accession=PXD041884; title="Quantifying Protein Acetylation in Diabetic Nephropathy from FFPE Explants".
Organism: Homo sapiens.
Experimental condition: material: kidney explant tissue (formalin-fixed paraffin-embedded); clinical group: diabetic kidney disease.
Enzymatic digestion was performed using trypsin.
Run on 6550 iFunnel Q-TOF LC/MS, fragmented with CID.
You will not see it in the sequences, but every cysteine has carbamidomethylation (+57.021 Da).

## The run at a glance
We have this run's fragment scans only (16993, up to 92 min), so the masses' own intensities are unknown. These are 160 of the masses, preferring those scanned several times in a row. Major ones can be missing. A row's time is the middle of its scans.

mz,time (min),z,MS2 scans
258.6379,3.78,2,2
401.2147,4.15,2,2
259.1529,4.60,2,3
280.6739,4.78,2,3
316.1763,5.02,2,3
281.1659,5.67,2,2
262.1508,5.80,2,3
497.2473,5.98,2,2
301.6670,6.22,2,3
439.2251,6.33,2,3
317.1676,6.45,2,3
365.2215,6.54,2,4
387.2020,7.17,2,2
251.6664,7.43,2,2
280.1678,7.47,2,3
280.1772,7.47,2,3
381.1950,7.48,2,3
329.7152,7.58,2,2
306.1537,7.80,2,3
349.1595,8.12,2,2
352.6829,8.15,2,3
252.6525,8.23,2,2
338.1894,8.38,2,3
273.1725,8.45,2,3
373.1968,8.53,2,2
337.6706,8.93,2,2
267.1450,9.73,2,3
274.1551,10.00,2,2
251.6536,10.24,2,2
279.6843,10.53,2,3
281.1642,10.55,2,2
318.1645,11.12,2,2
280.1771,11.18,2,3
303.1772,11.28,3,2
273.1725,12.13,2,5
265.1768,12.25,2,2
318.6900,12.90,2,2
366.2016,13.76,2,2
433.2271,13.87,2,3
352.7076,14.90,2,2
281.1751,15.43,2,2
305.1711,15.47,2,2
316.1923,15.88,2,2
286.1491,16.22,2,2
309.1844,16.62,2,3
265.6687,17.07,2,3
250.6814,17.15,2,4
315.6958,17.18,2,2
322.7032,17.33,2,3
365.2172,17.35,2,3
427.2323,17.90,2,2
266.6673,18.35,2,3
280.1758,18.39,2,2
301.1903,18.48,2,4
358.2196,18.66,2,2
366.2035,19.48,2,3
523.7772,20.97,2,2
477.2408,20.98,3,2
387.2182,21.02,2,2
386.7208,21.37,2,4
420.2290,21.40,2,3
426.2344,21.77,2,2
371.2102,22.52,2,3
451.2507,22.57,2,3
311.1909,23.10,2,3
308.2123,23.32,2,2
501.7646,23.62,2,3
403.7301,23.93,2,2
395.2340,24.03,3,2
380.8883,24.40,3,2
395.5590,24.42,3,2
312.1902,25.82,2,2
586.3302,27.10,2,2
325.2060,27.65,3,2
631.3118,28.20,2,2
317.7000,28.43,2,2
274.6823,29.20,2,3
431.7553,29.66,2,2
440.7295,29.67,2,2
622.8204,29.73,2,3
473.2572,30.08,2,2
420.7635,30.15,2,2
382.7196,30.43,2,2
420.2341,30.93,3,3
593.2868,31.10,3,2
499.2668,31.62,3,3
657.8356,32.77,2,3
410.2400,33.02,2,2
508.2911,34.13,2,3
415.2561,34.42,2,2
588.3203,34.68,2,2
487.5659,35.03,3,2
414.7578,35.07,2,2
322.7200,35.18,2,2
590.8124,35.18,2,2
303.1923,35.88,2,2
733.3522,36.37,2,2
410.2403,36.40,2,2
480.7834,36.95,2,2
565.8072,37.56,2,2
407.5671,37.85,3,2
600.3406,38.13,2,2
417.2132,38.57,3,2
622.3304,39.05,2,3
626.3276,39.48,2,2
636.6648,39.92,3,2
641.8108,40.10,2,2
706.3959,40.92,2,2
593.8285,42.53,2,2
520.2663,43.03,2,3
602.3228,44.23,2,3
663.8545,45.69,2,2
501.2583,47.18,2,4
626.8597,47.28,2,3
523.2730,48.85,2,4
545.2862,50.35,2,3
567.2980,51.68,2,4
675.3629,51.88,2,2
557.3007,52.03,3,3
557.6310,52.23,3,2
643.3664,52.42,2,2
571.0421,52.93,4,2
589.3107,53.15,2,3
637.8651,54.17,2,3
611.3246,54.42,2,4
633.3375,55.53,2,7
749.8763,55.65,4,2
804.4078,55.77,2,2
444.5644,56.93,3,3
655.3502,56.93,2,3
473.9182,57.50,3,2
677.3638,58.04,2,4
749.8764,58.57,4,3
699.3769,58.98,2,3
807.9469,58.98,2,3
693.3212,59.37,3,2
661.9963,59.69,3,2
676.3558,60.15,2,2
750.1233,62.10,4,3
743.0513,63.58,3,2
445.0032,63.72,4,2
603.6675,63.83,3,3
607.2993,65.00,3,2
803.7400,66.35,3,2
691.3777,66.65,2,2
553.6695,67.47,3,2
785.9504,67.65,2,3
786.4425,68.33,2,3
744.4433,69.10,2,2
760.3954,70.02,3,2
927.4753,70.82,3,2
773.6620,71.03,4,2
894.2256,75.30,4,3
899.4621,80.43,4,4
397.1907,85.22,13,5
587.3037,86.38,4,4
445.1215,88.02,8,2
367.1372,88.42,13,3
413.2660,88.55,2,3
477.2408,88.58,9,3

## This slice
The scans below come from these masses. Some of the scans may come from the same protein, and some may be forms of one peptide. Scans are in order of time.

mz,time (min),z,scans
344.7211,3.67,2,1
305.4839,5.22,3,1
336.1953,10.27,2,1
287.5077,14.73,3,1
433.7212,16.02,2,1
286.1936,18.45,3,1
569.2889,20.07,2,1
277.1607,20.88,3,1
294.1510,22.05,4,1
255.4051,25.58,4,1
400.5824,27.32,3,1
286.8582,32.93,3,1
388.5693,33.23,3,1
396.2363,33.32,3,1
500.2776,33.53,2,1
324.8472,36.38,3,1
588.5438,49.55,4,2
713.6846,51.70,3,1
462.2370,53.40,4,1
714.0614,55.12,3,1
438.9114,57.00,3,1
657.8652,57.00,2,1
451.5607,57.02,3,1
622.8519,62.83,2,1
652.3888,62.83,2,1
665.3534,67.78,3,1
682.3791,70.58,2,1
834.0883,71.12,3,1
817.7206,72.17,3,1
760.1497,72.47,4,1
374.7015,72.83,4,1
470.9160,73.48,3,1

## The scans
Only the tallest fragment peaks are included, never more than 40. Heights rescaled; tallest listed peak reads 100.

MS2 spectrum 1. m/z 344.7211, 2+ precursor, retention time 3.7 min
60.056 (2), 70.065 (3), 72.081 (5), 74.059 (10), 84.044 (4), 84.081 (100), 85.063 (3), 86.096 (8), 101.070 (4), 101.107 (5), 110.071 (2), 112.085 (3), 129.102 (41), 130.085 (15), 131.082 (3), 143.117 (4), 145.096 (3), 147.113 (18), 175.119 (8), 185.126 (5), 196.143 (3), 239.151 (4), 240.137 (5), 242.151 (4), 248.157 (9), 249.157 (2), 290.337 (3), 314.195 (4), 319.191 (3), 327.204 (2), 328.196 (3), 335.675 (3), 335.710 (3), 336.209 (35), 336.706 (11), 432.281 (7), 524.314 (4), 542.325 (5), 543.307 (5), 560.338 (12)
Sequence: unknown

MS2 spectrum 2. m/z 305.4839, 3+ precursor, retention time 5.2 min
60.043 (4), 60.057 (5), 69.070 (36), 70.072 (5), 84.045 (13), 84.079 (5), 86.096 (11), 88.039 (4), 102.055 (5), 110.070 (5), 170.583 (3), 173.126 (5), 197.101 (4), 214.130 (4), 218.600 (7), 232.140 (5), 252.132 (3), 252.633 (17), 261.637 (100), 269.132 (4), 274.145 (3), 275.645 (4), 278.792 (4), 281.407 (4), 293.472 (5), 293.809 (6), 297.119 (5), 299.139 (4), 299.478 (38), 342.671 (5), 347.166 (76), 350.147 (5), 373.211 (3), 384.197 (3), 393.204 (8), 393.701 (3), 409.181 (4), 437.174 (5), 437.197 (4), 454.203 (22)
Sequence: ETHSIGRD (prob. 95%)
From: Ester hydrolase C11orf54 (C11orf54, Q9H0W9)
Ions assigned: 347.166 y3 | 299.478 prec-H2O 3+ | 84.045 imm E-H2O | 86.096 imm L/I | 393.204 y7 2+ | 342.671 y6 2+ | 437.174 b4-H2O | 350.147 b3-H2O | 110.070 imm H | 102.055 a1 | 88.039 imm D | 274.145 y5 2+ | 384.197 y7-H2O 2+

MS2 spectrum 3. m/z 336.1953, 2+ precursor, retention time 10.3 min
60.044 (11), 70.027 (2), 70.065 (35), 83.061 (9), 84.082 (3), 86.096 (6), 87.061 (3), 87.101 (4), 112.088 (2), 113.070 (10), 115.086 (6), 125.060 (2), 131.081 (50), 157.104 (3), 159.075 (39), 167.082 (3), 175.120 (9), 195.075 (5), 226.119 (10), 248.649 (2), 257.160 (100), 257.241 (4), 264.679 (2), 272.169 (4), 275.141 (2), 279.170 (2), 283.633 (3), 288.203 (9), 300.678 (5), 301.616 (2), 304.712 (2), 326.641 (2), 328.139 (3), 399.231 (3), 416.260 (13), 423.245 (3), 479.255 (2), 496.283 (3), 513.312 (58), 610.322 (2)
Sequence: ASPLGAR (prob. 85%)
From: Ataxin-2 (ATXN2, Q99700)
Ions assigned: 257.160 y5 2+ | 513.312 y5 | 131.081 a2 | 159.075 b2 | 70.065 imm P | 416.260 y4 | 60.044 imm S | 175.120 y1 | 86.096 imm L/I | 300.678 y6 2+ | 399.231 y4-NH3 | 496.283 y5-NH3 | 112.088 imm R-NH3 | 479.255 b6-H2O | 248.649 y5-NH3 2+

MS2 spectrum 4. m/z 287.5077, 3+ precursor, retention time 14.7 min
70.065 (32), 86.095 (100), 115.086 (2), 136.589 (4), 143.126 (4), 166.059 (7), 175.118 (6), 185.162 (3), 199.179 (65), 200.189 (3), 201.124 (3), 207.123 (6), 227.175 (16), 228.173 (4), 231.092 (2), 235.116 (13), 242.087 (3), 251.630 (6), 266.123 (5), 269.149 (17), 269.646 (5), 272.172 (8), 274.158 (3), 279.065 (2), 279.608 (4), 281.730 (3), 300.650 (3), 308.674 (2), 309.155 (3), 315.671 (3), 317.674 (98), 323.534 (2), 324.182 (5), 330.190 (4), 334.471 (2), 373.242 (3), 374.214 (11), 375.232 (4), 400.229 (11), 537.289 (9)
Sequence: LLPHQPR (prob. 99%)
From: Na(+)/H(+) exchange regulatory cofactor NHE-RF3 (PDZK1, Q5T2W1) (or a close relative)
Ions assigned: 86.095 imm L/I | 317.674 y5 2+ | 199.179 a2 | 70.065 imm P | 269.149 y4 2+ | 227.175 b2 | 235.116 internal PH | 400.229 y3 | 374.214 y6 2+ | 537.289 y4 | 272.172 y2 | 175.118 y1 | 207.123 internal PH-CO | 266.123 internal HQ | 136.589 y2 2+ | 309.155 y5-NH3 2+

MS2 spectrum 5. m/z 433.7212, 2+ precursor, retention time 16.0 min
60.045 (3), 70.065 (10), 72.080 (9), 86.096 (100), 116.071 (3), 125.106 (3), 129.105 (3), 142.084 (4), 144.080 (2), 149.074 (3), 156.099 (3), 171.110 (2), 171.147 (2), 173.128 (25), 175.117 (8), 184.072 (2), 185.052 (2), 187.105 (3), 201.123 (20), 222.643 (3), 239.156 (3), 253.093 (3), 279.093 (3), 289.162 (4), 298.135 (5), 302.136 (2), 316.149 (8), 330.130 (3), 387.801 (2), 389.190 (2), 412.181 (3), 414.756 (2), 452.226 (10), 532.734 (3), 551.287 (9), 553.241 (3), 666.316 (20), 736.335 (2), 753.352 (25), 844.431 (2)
Sequence: LSDVYNR (prob. 99%)
From: Phenazine biosynthesis-like domain-containing protein (PBLD, P30039)
Ions assigned: 86.096 imm L/I | 753.352 y6 | 173.128 a2 | 201.123 b2 | 666.316 y5 | 452.226 y3 | 72.080 imm V | 551.287 y4 | 316.149 b3 | 175.117 y1 | 298.135 b3-H2O | 289.162 y2 | 60.045 imm S | 302.136 internal SDV | 736.335 y6-NH3

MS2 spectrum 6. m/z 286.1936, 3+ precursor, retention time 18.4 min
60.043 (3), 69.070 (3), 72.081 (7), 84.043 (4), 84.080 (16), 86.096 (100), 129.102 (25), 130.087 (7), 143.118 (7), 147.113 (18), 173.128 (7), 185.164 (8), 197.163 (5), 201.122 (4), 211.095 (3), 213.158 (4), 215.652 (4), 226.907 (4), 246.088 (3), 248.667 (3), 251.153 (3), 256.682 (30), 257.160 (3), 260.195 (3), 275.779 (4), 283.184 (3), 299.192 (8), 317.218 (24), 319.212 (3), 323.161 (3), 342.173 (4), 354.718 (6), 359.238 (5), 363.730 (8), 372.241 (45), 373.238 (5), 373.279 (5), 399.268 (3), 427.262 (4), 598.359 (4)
Sequence: IKQGLGLK (prob. 95%)
From: Argininosuccinate synthase (ASS1, P00966)
Ions assigned: 86.096 imm L/I | 372.241 y7 2+ | 129.102 y1-H2O | 317.218 y3 | 147.113 y1 | 84.080 imm K-NH3 | 299.192 b6 2+ | 363.730 y7-NH3 2+ | 130.087 y1-NH3 | 215.652 y4 2+ | 427.262 b4 | 598.359 y6-NH3 | 84.043 imm Q-NH3 | 399.268 a4 | 257.160 internal KQ | 260.195 y2

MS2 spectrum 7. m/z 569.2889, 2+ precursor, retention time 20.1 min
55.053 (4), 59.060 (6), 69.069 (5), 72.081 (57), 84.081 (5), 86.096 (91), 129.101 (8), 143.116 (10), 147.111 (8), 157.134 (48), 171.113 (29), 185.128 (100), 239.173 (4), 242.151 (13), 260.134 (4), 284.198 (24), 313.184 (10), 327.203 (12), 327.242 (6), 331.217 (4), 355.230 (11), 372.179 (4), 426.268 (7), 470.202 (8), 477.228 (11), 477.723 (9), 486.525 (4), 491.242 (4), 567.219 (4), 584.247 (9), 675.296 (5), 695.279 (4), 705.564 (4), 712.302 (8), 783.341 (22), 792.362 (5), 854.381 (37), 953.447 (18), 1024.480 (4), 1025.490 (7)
Sequence: IAVAAQNCYK (prob. 99%)
From: Triosephosphate isomerase (TPI1, P60174)
Ions assigned: 185.128 b2 | 86.096 imm L/I | 72.081 imm V | 157.134 a2 | 854.381 y7 | 171.113 internal AV | 284.198 b3 | 783.341 y6 | 953.447 y8 | 242.151 internal AVA | 355.230 b4 | 477.228 y8 2+ | 313.184 internal AVAA | 143.116 internal AV-CO | 584.247 y4 | 147.111 y1 | 129.101 y1-H2O | 470.202 y3 | 712.302 y5 | 426.268 b5 | 84.081 imm K-NH3 | 695.279 y5-NH3 | 567.219 y4-NH3 | 1024.480 y9

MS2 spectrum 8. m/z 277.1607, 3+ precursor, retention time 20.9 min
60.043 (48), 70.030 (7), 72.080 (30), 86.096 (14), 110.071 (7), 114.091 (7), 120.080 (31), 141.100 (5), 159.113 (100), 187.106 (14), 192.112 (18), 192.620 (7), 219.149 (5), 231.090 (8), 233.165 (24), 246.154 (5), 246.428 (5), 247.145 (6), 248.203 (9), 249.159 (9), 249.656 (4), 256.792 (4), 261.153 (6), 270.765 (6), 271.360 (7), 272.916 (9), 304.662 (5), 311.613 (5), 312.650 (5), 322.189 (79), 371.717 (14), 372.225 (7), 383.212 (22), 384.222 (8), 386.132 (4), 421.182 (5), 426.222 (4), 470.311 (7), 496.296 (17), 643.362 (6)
Sequence: SVFLHAR (prob. 99%)
From: Complement component C8 beta chain (C8B, P07358)
Ions assigned: 159.113 a2 | 322.189 y5 2+ | 60.043 a1 | 120.080 imm F | 72.080 imm V | 383.212 y3 | 192.112 y3 2+ | 496.296 y4 | 371.717 y6 2+ | 187.106 b2 | 86.096 imm L/I | 110.071 imm H | 643.362 y5 | 246.154 y2

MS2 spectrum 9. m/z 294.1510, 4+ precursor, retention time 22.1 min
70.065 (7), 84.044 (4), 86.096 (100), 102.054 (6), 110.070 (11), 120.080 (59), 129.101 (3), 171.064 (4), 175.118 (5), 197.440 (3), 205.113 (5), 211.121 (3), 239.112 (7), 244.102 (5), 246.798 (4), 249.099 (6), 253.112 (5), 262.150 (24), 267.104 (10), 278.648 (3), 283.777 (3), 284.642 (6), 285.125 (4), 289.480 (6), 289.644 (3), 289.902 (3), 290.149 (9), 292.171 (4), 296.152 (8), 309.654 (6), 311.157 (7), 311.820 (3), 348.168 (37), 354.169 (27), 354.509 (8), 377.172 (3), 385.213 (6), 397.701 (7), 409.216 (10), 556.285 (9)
Sequence: LEHTHFFSR (prob. 99%)
From: Ester hydrolase C11orf54 (C11orf54, Q9H0W9)
Ions assigned: 86.096 imm L/I | 120.080 imm F | 354.169 y8 3+ | 262.150 y2 | 110.070 imm H | 409.216 y3 | 556.285 y4 | 397.701 y6 2+ | 239.112 internal HT | 311.157 y7 3+ | 102.054 imm E | 309.654 b5 2+ | 205.113 y3 2+ | 175.118 y1 | 84.044 imm E-H2O | 289.644 prec-H2O 4+ | 278.648 y4 2+

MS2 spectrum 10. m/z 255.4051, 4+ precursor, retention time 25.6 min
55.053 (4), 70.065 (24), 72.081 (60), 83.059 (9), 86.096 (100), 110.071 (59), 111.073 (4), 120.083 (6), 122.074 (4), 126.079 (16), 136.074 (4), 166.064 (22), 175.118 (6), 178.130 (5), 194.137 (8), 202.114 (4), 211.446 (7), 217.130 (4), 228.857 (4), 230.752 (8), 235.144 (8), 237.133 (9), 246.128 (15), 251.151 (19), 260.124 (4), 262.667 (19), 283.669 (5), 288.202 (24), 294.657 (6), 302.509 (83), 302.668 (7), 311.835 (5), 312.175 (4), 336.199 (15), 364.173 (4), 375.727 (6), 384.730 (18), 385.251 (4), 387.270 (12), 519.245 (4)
Sequence: LHPFHVIR (prob. 99%)
From: Ribosomal protein uL16-like (RPL10L, Q96L21) (or a close relative)
Ions assigned: 86.096 imm L/I | 302.509 y7 3+ | 72.081 imm V | 110.071 imm H | 288.202 y2 | 70.065 imm P | 251.151 b2 | 262.667 y4 2+ | 384.730 y6 2+ | 126.079 b2 2+ | 336.199 y5 2+ | 387.270 y3 | 237.133 internal HV | 194.137 y3 2+ | 211.446 b5 3+ | 175.118 y1 | 120.083 imm F | 519.245 internal HPFH | 111.073 imm H isotope

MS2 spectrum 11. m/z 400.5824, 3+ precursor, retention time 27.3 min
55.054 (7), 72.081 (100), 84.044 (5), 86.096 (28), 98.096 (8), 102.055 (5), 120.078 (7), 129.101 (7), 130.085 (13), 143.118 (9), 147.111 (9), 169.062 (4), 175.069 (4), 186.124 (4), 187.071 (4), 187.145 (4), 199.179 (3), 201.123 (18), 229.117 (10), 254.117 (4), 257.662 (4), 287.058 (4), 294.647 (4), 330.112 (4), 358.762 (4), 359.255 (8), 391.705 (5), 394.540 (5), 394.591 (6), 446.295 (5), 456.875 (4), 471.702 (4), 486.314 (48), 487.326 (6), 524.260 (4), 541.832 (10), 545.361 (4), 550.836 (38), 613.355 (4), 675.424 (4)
Sequence: VEGK(+14.02)VQVSVLK (prob. 85%)
From: Argininosuccinate synthase (ASS1, P00966)
Ions assigned: 72.081 imm V | 486.314 y9 2+ | 550.836 y10 2+ | 86.096 imm L/I | 201.123 a2 | 130.085 y1-NH3 | 229.117 b2 | 541.832 y10-H2O 2+ | 147.111 y1 | 129.101 y1-H2O | 84.044 imm E-H2O | 446.295 y4 | 102.055 imm E | 187.071 internal EG | 545.361 y5

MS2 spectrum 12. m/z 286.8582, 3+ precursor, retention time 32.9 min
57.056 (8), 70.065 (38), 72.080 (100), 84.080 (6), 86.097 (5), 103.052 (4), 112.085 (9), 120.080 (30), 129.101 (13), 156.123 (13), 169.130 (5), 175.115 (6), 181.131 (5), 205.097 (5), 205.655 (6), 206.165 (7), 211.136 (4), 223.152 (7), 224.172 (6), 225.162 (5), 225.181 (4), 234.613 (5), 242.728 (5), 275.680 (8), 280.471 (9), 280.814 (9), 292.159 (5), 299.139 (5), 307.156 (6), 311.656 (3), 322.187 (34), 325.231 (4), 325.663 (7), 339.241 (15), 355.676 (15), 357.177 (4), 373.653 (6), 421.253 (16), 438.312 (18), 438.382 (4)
Sequence: KIPVVFR (prob. 50%)
From: S-formylglutathione hydrolase (ESD, P10768), if the peptide is right
Ions assigned: 72.080 imm V | 70.065 imm P | 322.187 y2 | 120.080 imm F | 438.312 b4 | 421.253 y3 | 339.241 b3 | 84.080 imm K-NH3 | 224.172 b2-H2O | 86.097 imm L/I | 225.162 b2-NH3 | 211.136 y3 2+

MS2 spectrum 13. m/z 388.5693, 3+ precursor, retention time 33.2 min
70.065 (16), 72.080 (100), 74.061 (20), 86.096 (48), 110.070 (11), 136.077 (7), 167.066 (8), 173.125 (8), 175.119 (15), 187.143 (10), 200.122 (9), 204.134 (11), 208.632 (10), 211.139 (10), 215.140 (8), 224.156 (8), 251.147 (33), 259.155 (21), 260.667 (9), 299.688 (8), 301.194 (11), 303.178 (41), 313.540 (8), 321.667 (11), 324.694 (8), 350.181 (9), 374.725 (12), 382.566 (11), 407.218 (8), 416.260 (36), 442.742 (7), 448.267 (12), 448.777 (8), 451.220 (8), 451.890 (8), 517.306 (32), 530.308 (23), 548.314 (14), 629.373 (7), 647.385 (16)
Sequence: LHPISVTLQR (prob. 99%)
From: Cholesterol side-chain cleavage enzyme, mitochondrial (CYP11A1, P05108)
Ions assigned: 72.080 imm V | 86.096 imm L/I | 303.178 y2 | 416.260 y3 | 251.147 b2 | 517.306 y4 | 530.308 b5-H2O | 259.155 y4 2+ | 74.061 imm T | 647.385 b6 | 70.065 imm P | 175.119 y1 | 548.314 b5 | 374.725 b7 2+ | 448.267 y8-H2O 2+ | 110.070 imm H | 382.566 prec-H2O 3+ | 208.632 y3 2+ | 200.122 y3-NH3 2+ | 299.688 y5-H2O 2+ | 629.373 b6-H2O

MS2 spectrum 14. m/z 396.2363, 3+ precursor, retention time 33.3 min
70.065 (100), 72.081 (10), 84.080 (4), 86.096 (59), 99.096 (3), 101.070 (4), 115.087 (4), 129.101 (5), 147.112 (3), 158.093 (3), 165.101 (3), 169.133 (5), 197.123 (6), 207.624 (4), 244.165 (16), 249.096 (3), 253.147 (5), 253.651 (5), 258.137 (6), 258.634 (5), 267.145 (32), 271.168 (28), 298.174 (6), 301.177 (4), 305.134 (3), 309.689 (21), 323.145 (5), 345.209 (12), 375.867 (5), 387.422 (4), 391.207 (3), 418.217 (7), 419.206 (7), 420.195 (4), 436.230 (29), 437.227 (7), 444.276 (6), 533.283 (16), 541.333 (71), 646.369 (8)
Sequence: QHGIPIPVTPK (prob. 99%)
From: Argininosuccinate synthase (ASS1, P00966)
Ions assigned: 70.065 imm P | 541.333 y5 | 86.096 imm L/I | 267.145 b5 2+ | 436.230 b4 | 271.168 y5 2+ | 244.165 y2 | 533.283 b5 | 345.209 y3 | 72.081 imm V | 646.369 b6 | 418.217 b4-H2O | 419.206 b4-NH3 | 444.276 y4 | 298.174 internal PVT | 258.137 b5-H2O 2+ | 129.101 y1-H2O | 323.145 b3 | 258.634 b5-NH3 2+ | 84.080 imm K-NH3 | 101.070 a1 | 147.112 y1 | 305.134 b3-H2O | 249.096 b2-NH3

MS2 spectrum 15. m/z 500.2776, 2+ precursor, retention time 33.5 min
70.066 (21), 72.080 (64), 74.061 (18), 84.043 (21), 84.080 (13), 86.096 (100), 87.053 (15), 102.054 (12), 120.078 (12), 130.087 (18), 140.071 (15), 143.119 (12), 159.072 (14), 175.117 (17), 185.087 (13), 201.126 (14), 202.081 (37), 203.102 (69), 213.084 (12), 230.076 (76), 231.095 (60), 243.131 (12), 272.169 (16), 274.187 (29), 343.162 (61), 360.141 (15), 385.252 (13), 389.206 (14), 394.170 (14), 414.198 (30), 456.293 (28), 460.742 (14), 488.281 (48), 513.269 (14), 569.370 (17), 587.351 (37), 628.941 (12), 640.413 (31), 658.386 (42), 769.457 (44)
Sequence: TEEALALPR (prob. 99%)
From: Bifunctional epoxide hydrolase 2 (EPHX2, P34913)
Ions assigned: 86.096 imm L/I | 203.102 a2 | 231.095 b2 | 769.457 y7 | 640.413 y6 | 456.293 y4 | 70.066 imm P | 84.043 imm E-H2O | 74.061 a1 | 569.370 y5 | 175.117 y1 | 272.169 y2 | 360.141 b3 | 385.252 y3 | 213.084 b2-H2O | 102.054 imm E

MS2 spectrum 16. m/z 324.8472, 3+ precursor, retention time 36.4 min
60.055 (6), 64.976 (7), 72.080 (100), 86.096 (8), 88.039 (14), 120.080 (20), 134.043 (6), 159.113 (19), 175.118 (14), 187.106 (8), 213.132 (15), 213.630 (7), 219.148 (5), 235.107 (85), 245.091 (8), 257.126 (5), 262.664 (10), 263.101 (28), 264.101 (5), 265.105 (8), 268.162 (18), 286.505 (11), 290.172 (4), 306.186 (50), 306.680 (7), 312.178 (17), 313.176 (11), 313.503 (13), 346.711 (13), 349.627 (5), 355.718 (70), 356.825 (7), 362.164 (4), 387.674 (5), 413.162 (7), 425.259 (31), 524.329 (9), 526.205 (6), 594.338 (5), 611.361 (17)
Sequence: DFVSVLHR (prob. 99%)
From: Cholesterol side-chain cleavage enzyme, mitochondrial (CYP11A1, P05108)
Ions assigned: 72.080 imm V | 235.107 a2 | 355.718 y6 2+ | 306.186 y5 2+ | 425.259 y3 | 263.101 b2 | 120.080 imm F | 159.113 internal VS-CO | 611.361 y5 | 312.178 y2 | 213.132 y3 2+ | 175.118 y1 | 88.039 a1 | 346.711 y6-H2O 2+ | 286.505 y7 3+ | 262.664 y4 2+ | 524.329 y4 | 245.091 b2-H2O | 187.106 internal VS | 86.096 imm L/I | 594.338 y5-NH3 | 362.164 b3

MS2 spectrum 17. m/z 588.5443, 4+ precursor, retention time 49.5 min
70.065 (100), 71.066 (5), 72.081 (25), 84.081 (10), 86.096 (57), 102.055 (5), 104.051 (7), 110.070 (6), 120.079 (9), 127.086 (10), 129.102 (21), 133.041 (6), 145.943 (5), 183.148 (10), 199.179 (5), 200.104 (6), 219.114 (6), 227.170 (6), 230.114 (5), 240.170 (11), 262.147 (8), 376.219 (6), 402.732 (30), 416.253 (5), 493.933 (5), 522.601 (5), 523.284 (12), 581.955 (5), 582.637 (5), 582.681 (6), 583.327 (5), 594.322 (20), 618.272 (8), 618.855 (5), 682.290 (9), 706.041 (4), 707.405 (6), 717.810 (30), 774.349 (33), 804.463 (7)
Sequence: KGETFSCMVGHEALPLAFTQK (prob. 90%)
From: Immunoglobulin alpha-2 heavy chain (P0DOX2) (or a close relative)
Ions assigned: 70.065 imm P | 86.096 imm L/I | 774.349 b14 2+ | 402.732 y7 2+ | 717.810 b13 2+ | 72.081 imm V | 129.102 y1-H2O | 594.322 y5 | 523.284 y4 | 84.081 imm K-NH3 | 120.079 imm F | 682.290 b12 2+ | 262.147 y4 2+ | 104.051 imm M | 804.463 y7 | 376.219 y3 | 219.114 internal AF | 133.041 imm C(cam) | 707.405 y6 | 110.070 imm H | 102.055 imm E | 230.114 internal TQ

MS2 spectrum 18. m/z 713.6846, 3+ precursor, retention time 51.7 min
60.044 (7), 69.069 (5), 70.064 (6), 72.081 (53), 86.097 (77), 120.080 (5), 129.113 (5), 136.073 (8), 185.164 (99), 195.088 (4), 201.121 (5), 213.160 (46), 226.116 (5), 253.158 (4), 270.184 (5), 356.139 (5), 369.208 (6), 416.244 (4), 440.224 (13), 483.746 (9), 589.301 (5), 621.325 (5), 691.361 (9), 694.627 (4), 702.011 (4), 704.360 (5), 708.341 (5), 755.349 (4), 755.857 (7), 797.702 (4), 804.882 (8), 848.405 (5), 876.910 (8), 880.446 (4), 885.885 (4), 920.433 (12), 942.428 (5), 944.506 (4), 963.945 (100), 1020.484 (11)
Sequence: no reliable match

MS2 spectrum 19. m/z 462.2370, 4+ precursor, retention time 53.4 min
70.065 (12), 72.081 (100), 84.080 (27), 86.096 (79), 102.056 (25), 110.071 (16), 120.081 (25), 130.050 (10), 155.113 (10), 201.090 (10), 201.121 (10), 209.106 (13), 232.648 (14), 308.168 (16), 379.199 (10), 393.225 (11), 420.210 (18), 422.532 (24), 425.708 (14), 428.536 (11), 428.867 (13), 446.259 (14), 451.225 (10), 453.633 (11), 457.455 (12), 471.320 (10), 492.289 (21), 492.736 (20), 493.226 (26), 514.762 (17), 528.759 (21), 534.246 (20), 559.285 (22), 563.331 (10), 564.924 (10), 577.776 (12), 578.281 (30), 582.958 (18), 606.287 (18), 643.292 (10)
Sequence: no confident match

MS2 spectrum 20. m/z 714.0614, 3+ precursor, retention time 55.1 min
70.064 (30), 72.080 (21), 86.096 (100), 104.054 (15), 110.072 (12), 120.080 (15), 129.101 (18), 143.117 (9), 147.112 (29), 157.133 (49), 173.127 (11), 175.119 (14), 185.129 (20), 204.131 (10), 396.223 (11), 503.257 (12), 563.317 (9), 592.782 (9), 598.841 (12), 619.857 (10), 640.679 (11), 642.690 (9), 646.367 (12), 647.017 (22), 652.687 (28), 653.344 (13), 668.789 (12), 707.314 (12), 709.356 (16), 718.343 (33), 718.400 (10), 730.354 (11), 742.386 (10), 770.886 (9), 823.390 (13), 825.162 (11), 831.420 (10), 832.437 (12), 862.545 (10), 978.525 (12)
Sequence: ALPGQLK(+14.02)PFETLLSQNQGGK (prob. 30%); else ALPGQLKPFE(+14.02)TLLSQNQGGK (prob. 5%)
Positional isomers that this scan does not fully resolve.
From: Glutathione S-transferase P (GSTP1, P09211), if the peptide is right
Ions assigned for the leading candidate: 86.096 imm L/I | 157.133 a2 | 718.343 y7 | 70.064 imm P | 147.112 y1 | 652.687 y18 3+ | 185.129 b2 | 129.101 y1-H2O | 120.080 imm F | 503.257 y5 | 978.525 y18 2+ | 646.367 b12-H2O 2+ | 598.841 b11 2+ | 396.223 internal LPGQ | 831.420 y8 | 204.131 y2 | 563.317 b6-NH3

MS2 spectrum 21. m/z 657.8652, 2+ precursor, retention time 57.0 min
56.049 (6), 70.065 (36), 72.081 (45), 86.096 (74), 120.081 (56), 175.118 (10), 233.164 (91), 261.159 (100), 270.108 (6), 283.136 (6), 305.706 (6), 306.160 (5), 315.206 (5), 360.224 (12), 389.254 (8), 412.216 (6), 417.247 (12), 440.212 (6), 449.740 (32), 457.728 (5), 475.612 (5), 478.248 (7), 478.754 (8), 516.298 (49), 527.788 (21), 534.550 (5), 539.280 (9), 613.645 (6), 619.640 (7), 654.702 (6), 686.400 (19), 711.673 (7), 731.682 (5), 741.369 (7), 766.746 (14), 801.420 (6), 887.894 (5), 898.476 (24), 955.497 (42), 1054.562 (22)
Sequence: FLVGPDGIPIMR (prob. 99%)
From: Glutathione peroxidase 3 (GPX3, P22352)
Ions assigned: 261.159 b2 | 233.164 a2 | 86.096 imm L/I | 120.081 imm F | 516.298 y4 | 72.081 imm V | 955.497 y9 | 70.065 imm P | 449.740 y8 2+ | 898.476 y8 | 1054.562 y10 | 527.788 y10 2+ | 686.400 y6 | 360.224 b3 | 417.247 b4 | 175.118 y1 | 389.254 a4 | 478.754 y9 2+ isotope | 478.248 y9 2+ | 270.108 internal GPD | 801.420 y7 | 306.160 y2

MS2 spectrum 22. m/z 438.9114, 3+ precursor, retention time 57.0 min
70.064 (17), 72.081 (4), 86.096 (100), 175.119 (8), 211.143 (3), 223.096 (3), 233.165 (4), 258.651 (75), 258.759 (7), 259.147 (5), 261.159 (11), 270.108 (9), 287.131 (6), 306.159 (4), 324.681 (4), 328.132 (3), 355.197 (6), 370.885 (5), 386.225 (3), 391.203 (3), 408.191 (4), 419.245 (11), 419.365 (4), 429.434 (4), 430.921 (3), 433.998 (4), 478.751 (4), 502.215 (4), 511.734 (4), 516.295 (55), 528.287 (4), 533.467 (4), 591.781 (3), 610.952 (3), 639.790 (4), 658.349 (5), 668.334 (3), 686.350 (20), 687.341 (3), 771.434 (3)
Same neutral mass as scan 21, in a different charge state and at about the same time. The peaks in common include that scan's b2, y1, y2 and y4.
Sequence: FLVGPDGIPIMR (prob. 99%)
From: Glutathione peroxidase 3 (GPX3, P22352)
Ions assigned: 86.096 imm L/I | 258.651 y4 2+ | 516.295 y4 | 686.350 b7 | 70.064 imm P | 419.245 y3 | 261.159 b2 | 270.108 internal GPD | 175.119 y1 | 233.165 a2 | 72.081 imm V | 306.159 y2 | 211.143 internal IP | 668.334 b7-H2O

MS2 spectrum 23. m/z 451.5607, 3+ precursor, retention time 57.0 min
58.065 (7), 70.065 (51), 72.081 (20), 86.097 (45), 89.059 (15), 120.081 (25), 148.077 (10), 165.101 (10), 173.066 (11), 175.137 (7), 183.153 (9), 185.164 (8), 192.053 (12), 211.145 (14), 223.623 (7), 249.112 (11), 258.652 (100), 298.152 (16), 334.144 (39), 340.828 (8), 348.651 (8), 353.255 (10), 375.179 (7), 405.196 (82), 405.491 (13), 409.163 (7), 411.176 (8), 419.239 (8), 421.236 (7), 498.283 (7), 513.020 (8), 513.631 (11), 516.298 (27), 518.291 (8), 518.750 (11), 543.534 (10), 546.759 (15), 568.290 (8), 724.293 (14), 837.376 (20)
Sequence: FLVGPDGIPIMR and a calcium ion in place of two protons (+37.947 Da), position not fixed by the fragments (prob. 30%)
From: Glutathione peroxidase 3 (GPX3, P22352), if the peptide is right
Ions assigned: 258.652 y4 2+ | 70.065 imm P | 86.097 imm L/I | 516.298 y4 | 120.081 imm F | 837.376 b8 | 72.081 imm V | 546.759 y10 2+ | 211.145 internal IP | 724.293 b7 | 419.239 y3 | 498.283 y4-H2O

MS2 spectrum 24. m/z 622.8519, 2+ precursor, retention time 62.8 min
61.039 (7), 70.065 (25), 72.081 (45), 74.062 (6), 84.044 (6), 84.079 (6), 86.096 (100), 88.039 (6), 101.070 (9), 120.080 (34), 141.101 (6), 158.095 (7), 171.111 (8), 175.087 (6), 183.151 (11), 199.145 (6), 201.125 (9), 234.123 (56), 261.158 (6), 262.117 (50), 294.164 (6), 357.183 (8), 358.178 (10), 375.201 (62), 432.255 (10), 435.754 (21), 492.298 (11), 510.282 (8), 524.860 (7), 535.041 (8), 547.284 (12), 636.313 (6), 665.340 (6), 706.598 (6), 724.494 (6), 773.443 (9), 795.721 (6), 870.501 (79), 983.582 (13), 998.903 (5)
Sequence: NFLPLLDAVSR (prob. 99%)
From: Cholesterol side-chain cleavage enzyme, mitochondrial (CYP11A1, P05108)
Ions assigned: 86.096 imm L/I | 870.501 y8 | 375.201 b3 | 234.123 a2 | 262.117 b2 | 72.081 imm V | 120.080 imm F | 70.065 imm P | 435.754 y8 2+ | 983.582 y9 | 547.284 y5 | 492.298 y9 2+ | 432.255 y4 | 358.178 b3-NH3 | 773.443 y7 | 171.111 internal AV | 158.095 y1-NH3 | 88.039 imm D | 261.158 internal FL

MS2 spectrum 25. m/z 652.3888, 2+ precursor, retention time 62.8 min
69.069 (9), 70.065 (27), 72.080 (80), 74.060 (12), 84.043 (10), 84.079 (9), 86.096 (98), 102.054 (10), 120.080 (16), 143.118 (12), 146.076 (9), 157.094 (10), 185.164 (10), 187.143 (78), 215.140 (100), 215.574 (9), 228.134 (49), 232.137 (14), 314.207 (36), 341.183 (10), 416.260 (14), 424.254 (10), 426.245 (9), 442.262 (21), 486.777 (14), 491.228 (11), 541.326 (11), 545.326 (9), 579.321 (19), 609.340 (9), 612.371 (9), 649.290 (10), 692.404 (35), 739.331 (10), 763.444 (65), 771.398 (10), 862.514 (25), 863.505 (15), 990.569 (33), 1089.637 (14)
Sequence: TLVQVAIYALGR (prob. 99%)
From: Cholesterol side-chain cleavage enzyme, mitochondrial (CYP11A1, P05108)
Ions assigned: 215.140 b2 | 86.096 imm L/I | 72.080 imm V | 187.143 a2 | 763.444 y7 | 228.134 internal VQ | 314.207 b3 | 692.404 y6 | 990.569 y9 | 862.514 y8 | 442.262 b4 | 579.321 y5 | 1089.637 y10 | 232.137 y2 | 416.260 y4 | 74.060 a1 | 541.326 b5 | 424.254 b4-H2O | 84.043 imm Q-NH3 | 545.326 y10 2+ | 612.371 b6

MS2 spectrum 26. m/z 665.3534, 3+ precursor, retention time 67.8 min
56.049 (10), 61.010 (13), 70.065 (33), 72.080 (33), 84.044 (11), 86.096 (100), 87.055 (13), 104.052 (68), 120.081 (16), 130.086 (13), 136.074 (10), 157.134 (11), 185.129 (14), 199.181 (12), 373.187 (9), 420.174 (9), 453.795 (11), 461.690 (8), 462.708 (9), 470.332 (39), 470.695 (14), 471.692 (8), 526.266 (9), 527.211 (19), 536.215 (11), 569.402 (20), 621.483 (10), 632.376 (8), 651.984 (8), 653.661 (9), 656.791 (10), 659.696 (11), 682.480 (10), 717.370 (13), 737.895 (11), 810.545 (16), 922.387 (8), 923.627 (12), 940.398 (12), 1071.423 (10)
Sequence: HQAQGDMATMLQLVPLLK (prob. 90%)
From: Cholesterol side-chain cleavage enzyme, mitochondrial (CYP11A1, P05108)
Ions assigned: 86.096 imm L/I | 104.052 imm M | 470.332 y4 | 70.065 imm P | 72.080 imm V | 569.402 y5 | 527.211 b10-H2O 2+ | 810.545 y7 | 470.695 b9 2+ | 130.086 y1-NH3 | 923.627 y8 | 940.398 b9 | 84.044 imm Q-NH3 | 536.215 b10 2+ | 682.480 y6 | 656.791 b12 2+ | 1071.423 b10 | 373.187 internal MLQ | 420.174 b8 2+ | 461.690 b9-H2O 2+ | 922.387 b9-H2O

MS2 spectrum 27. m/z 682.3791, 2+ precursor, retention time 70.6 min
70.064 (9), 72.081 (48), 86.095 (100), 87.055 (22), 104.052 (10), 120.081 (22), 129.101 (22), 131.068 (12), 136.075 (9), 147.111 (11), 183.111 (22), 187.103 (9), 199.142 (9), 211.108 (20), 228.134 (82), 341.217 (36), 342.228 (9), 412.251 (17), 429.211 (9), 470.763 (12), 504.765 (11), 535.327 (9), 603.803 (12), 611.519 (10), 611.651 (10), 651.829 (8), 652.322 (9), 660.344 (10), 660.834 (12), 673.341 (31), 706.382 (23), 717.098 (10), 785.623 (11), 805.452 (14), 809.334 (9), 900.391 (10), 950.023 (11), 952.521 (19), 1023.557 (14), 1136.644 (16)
Sequence: none found

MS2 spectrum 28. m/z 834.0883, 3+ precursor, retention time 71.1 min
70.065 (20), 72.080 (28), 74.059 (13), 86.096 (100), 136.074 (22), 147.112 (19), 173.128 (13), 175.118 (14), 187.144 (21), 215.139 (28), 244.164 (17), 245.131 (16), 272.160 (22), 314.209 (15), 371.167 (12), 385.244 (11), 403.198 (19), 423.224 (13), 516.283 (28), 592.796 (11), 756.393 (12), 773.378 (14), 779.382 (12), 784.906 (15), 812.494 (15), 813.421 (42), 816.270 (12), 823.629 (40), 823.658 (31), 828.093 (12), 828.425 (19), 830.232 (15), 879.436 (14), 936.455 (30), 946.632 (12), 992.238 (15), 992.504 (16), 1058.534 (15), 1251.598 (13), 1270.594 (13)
Sequence: TGILMLN(+0.98)MGGPETLGDVHDFLLR (prob. 75%); else TGILMLNMGGPETLGDVHDFLLR via the M+1 peak (prob. 10%)
Either deamidation, or the instrument picked a heavier isotope.
From: Ferrochelatase, mitochondrial (FECH, P22830), if the peptide is right
Ions assigned for the leading candidate: 86.096 imm L/I | 813.421 y15 2+ | 936.455 y17 2+ | 215.139 internal TL | 72.080 imm V | 516.283 b5 | 272.160 b3 | 187.144 internal TL-CO | 70.065 imm P | 828.425 prec-NH3 3+ | 244.164 a3 | 245.131 internal LM | 784.906 y14 2+ | 175.118 y1 | 74.059 a1 | 756.393 y13 2+ | 828.093 prec-H2O 3+ | 385.244 b4

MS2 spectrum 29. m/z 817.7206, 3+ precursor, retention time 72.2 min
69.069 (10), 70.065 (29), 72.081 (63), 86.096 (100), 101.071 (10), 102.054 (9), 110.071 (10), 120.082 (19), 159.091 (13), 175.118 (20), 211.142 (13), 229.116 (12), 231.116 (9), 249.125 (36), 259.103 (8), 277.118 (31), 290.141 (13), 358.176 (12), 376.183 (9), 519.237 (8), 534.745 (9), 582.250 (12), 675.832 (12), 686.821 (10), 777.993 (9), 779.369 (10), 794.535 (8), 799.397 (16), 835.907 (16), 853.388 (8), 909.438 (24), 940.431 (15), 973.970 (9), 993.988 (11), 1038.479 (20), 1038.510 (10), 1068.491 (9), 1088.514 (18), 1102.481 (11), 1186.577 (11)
Sequence: no confident match

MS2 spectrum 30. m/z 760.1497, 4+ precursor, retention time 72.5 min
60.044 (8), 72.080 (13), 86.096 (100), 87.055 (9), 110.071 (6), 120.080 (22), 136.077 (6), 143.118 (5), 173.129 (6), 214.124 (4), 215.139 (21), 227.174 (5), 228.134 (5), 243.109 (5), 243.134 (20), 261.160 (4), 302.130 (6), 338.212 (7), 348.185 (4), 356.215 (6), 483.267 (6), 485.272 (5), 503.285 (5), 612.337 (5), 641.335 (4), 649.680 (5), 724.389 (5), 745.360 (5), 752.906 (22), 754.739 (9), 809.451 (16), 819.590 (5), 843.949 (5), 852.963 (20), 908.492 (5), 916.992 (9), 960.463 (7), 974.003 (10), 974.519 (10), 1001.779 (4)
Sequence: EILFSVDSSINQSIGGVILFHETLYQK (prob. 90%)
From: Fructose-bisphosphate aldolase B (ALDOB, P05062)
Ions assigned: 86.096 imm L/I | 120.080 imm F | 752.906 y13 2+ | 215.139 a2 | 243.134 b2 | 852.963 y15 2+ | 809.451 y14 2+ | 72.080 imm V | 974.003 y17 2+ | 87.055 imm N | 916.992 y16 2+ | 60.044 imm S | 960.463 b9-H2O | 302.130 internal SVD | 483.267 y12 3+ | 136.077 imm Y | 110.071 imm H | 356.215 b3 | 908.492 y16-NH3 2+ | 227.174 internal IL | 503.285 b4 | 843.949 y15-H2O 2+ | 228.134 internal IN | 243.109 internal NQ | 485.272 b4-H2O | 724.389 y12 2+ | 649.680 y17 3+ | 261.160 internal LF

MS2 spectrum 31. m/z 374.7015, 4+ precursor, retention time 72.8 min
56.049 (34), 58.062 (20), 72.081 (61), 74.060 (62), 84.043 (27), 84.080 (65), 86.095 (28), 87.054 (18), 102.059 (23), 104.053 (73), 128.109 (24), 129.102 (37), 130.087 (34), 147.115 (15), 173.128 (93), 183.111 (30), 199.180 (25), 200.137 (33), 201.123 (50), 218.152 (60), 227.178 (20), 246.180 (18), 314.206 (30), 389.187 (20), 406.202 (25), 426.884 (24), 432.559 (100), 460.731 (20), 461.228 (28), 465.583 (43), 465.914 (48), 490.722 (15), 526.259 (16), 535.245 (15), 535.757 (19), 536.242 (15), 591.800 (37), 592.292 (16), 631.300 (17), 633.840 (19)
Sequence: TVLIMELINNVAK + a calcium ion in place of two protons (+37.947 Da) (site open) (prob. 40%)
From: ATP synthase F(1) complex subunit beta, mitochondrial (ATP5F1B, P06576), if the peptide is right
Ions assigned: 173.128 a2 | 104.053 imm M | 84.080 imm K-NH3 | 74.060 y1 2+ | 72.081 imm V | 218.152 y2 | 201.123 b2 | 129.102 y1-H2O | 591.800 y10 2+ | 130.087 y1-NH3 | 314.206 b3 | 183.111 b2-H2O | 86.095 imm L/I | 461.228 y8-NH3 2+ | 460.731 y8-H2O 2+ | 526.259 y9-H2O 2+ | 535.245 y9 2+ | 147.115 y1

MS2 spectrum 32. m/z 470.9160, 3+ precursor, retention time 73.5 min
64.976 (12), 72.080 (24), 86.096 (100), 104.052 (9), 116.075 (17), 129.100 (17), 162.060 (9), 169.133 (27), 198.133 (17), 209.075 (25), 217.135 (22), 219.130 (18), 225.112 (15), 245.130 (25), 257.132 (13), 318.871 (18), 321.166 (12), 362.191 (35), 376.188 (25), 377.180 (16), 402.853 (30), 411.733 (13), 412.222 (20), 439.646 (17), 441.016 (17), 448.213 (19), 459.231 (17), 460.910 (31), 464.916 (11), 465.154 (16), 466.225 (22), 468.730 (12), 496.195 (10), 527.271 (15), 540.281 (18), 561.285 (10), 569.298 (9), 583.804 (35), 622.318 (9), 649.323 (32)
Sequence: LMLLLEVISGER with a calcium ion in place of two protons (+37.947 Da) (unlocalised) (prob. 40%)
From: Alpha-actinin-4 (ACTN4, O43707) (or a close relative), if the peptide is right
Ions assigned: 86.096 imm L/I | 583.804 y10 2+ | 649.323 y11 2+ | 245.130 b2 | 72.080 imm V | 217.135 a2 | 448.213 y4 | 104.052 imm M

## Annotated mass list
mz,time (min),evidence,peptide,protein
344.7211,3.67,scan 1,not assigned,-
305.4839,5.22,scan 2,ETHSIGRD,C11orf54
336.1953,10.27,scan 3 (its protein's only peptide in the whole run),ASPLGAR,ATXN2 (rests on one peptide)
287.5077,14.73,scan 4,LLPHQPR,PDZK1 (or a close relative)
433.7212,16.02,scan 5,LSDVYNR,PBLD
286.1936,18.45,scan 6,IKQGLGLK,ASS1
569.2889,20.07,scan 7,IAVAAQNCYK,TPI1
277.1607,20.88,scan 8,SVFLHAR,C8B
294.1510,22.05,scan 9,LEHTHFFSR,C11orf54
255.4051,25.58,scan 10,LHPFHVIR,RPL10L (or a close relative)
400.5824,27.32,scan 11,VEGK(+14.02)VQVSVLK,ASS1
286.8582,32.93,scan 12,KIPVVFR (uncertain),"ESD, if the peptide is right"
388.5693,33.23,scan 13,LHPISVTLQR,CYP11A1
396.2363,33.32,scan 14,QHGIPIPVTPK,ASS1
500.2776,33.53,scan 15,TEEALALPR,EPHX2
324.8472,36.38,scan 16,DFVSVLHR,CYP11A1
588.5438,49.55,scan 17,KGETFSCMVGHEALPLAFTQK,Immunoglobulin alpha-2 heavy chain (P0DOX2) (or a close relative)
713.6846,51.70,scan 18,not assigned,-
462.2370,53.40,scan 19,not assigned,-
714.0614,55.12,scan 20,ALPGQLK(+14.02)PFETLLSQNQGGK (only a guess),"GSTP1, if the peptide is right"
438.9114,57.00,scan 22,FLVGPDGIPIMR,GPX3
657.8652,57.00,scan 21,FLVGPDGIPIMR,GPX3
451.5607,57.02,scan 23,FLVGPDGIPIMR with a calcium ion in place of two protons (+37.947 Da) (unlocalised) (only a guess),"GPX3, if the peptide is right"
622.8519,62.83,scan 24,NFLPLLDAVSR,CYP11A1
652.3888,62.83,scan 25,TLVQVAIYALGR,CYP11A1
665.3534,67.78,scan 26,HQAQGDMATMLQLVPLLK,CYP11A1
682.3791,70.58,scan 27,not assigned,-
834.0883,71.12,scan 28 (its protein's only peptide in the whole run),TGILMLN(+0.98)MGGPETLGDVHDFLLR (uncertain),"FECH, if the peptide is right (rests on one peptide)"
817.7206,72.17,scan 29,not assigned,-
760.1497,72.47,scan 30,EILFSVDSSINQSIGGVILFHETLYQK,ALDOB
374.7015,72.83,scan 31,TVLIMELINNVAK + a calcium ion in place of two protons (+37.947 Da) (site open) (only a guess),"ATP5F1B, if the peptide is right"
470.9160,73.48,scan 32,LMLLLEVISGER with a calcium ion in place of two protons (+37.947 Da) (unlocalised) (only a guess),"ACTN4 (or a close relative), if the peptide is right"

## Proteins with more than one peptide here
- Scans 2 and 9: 2 peptides of Ester hydrolase C11orf54 (C11orf54, Q9H0W9). These scans cover residues 264-272 and 308-315 of its 315 residues.
- Scans 6, 11 and 14: 3 peptides of Argininosuccinate synthase (ASS1, P00966). These scans cover residues 166-176, 309-316 and 345-355 of its 412 residues.
- Scans 13, 16, 24, 25 and 26: 5 peptides of Cholesterol side-chain cleavage enzyme, mitochondrial (CYP11A1, P05108). These scans cover residues 166-184, 361-378, 387-396 and 413-424 of its 521 residues.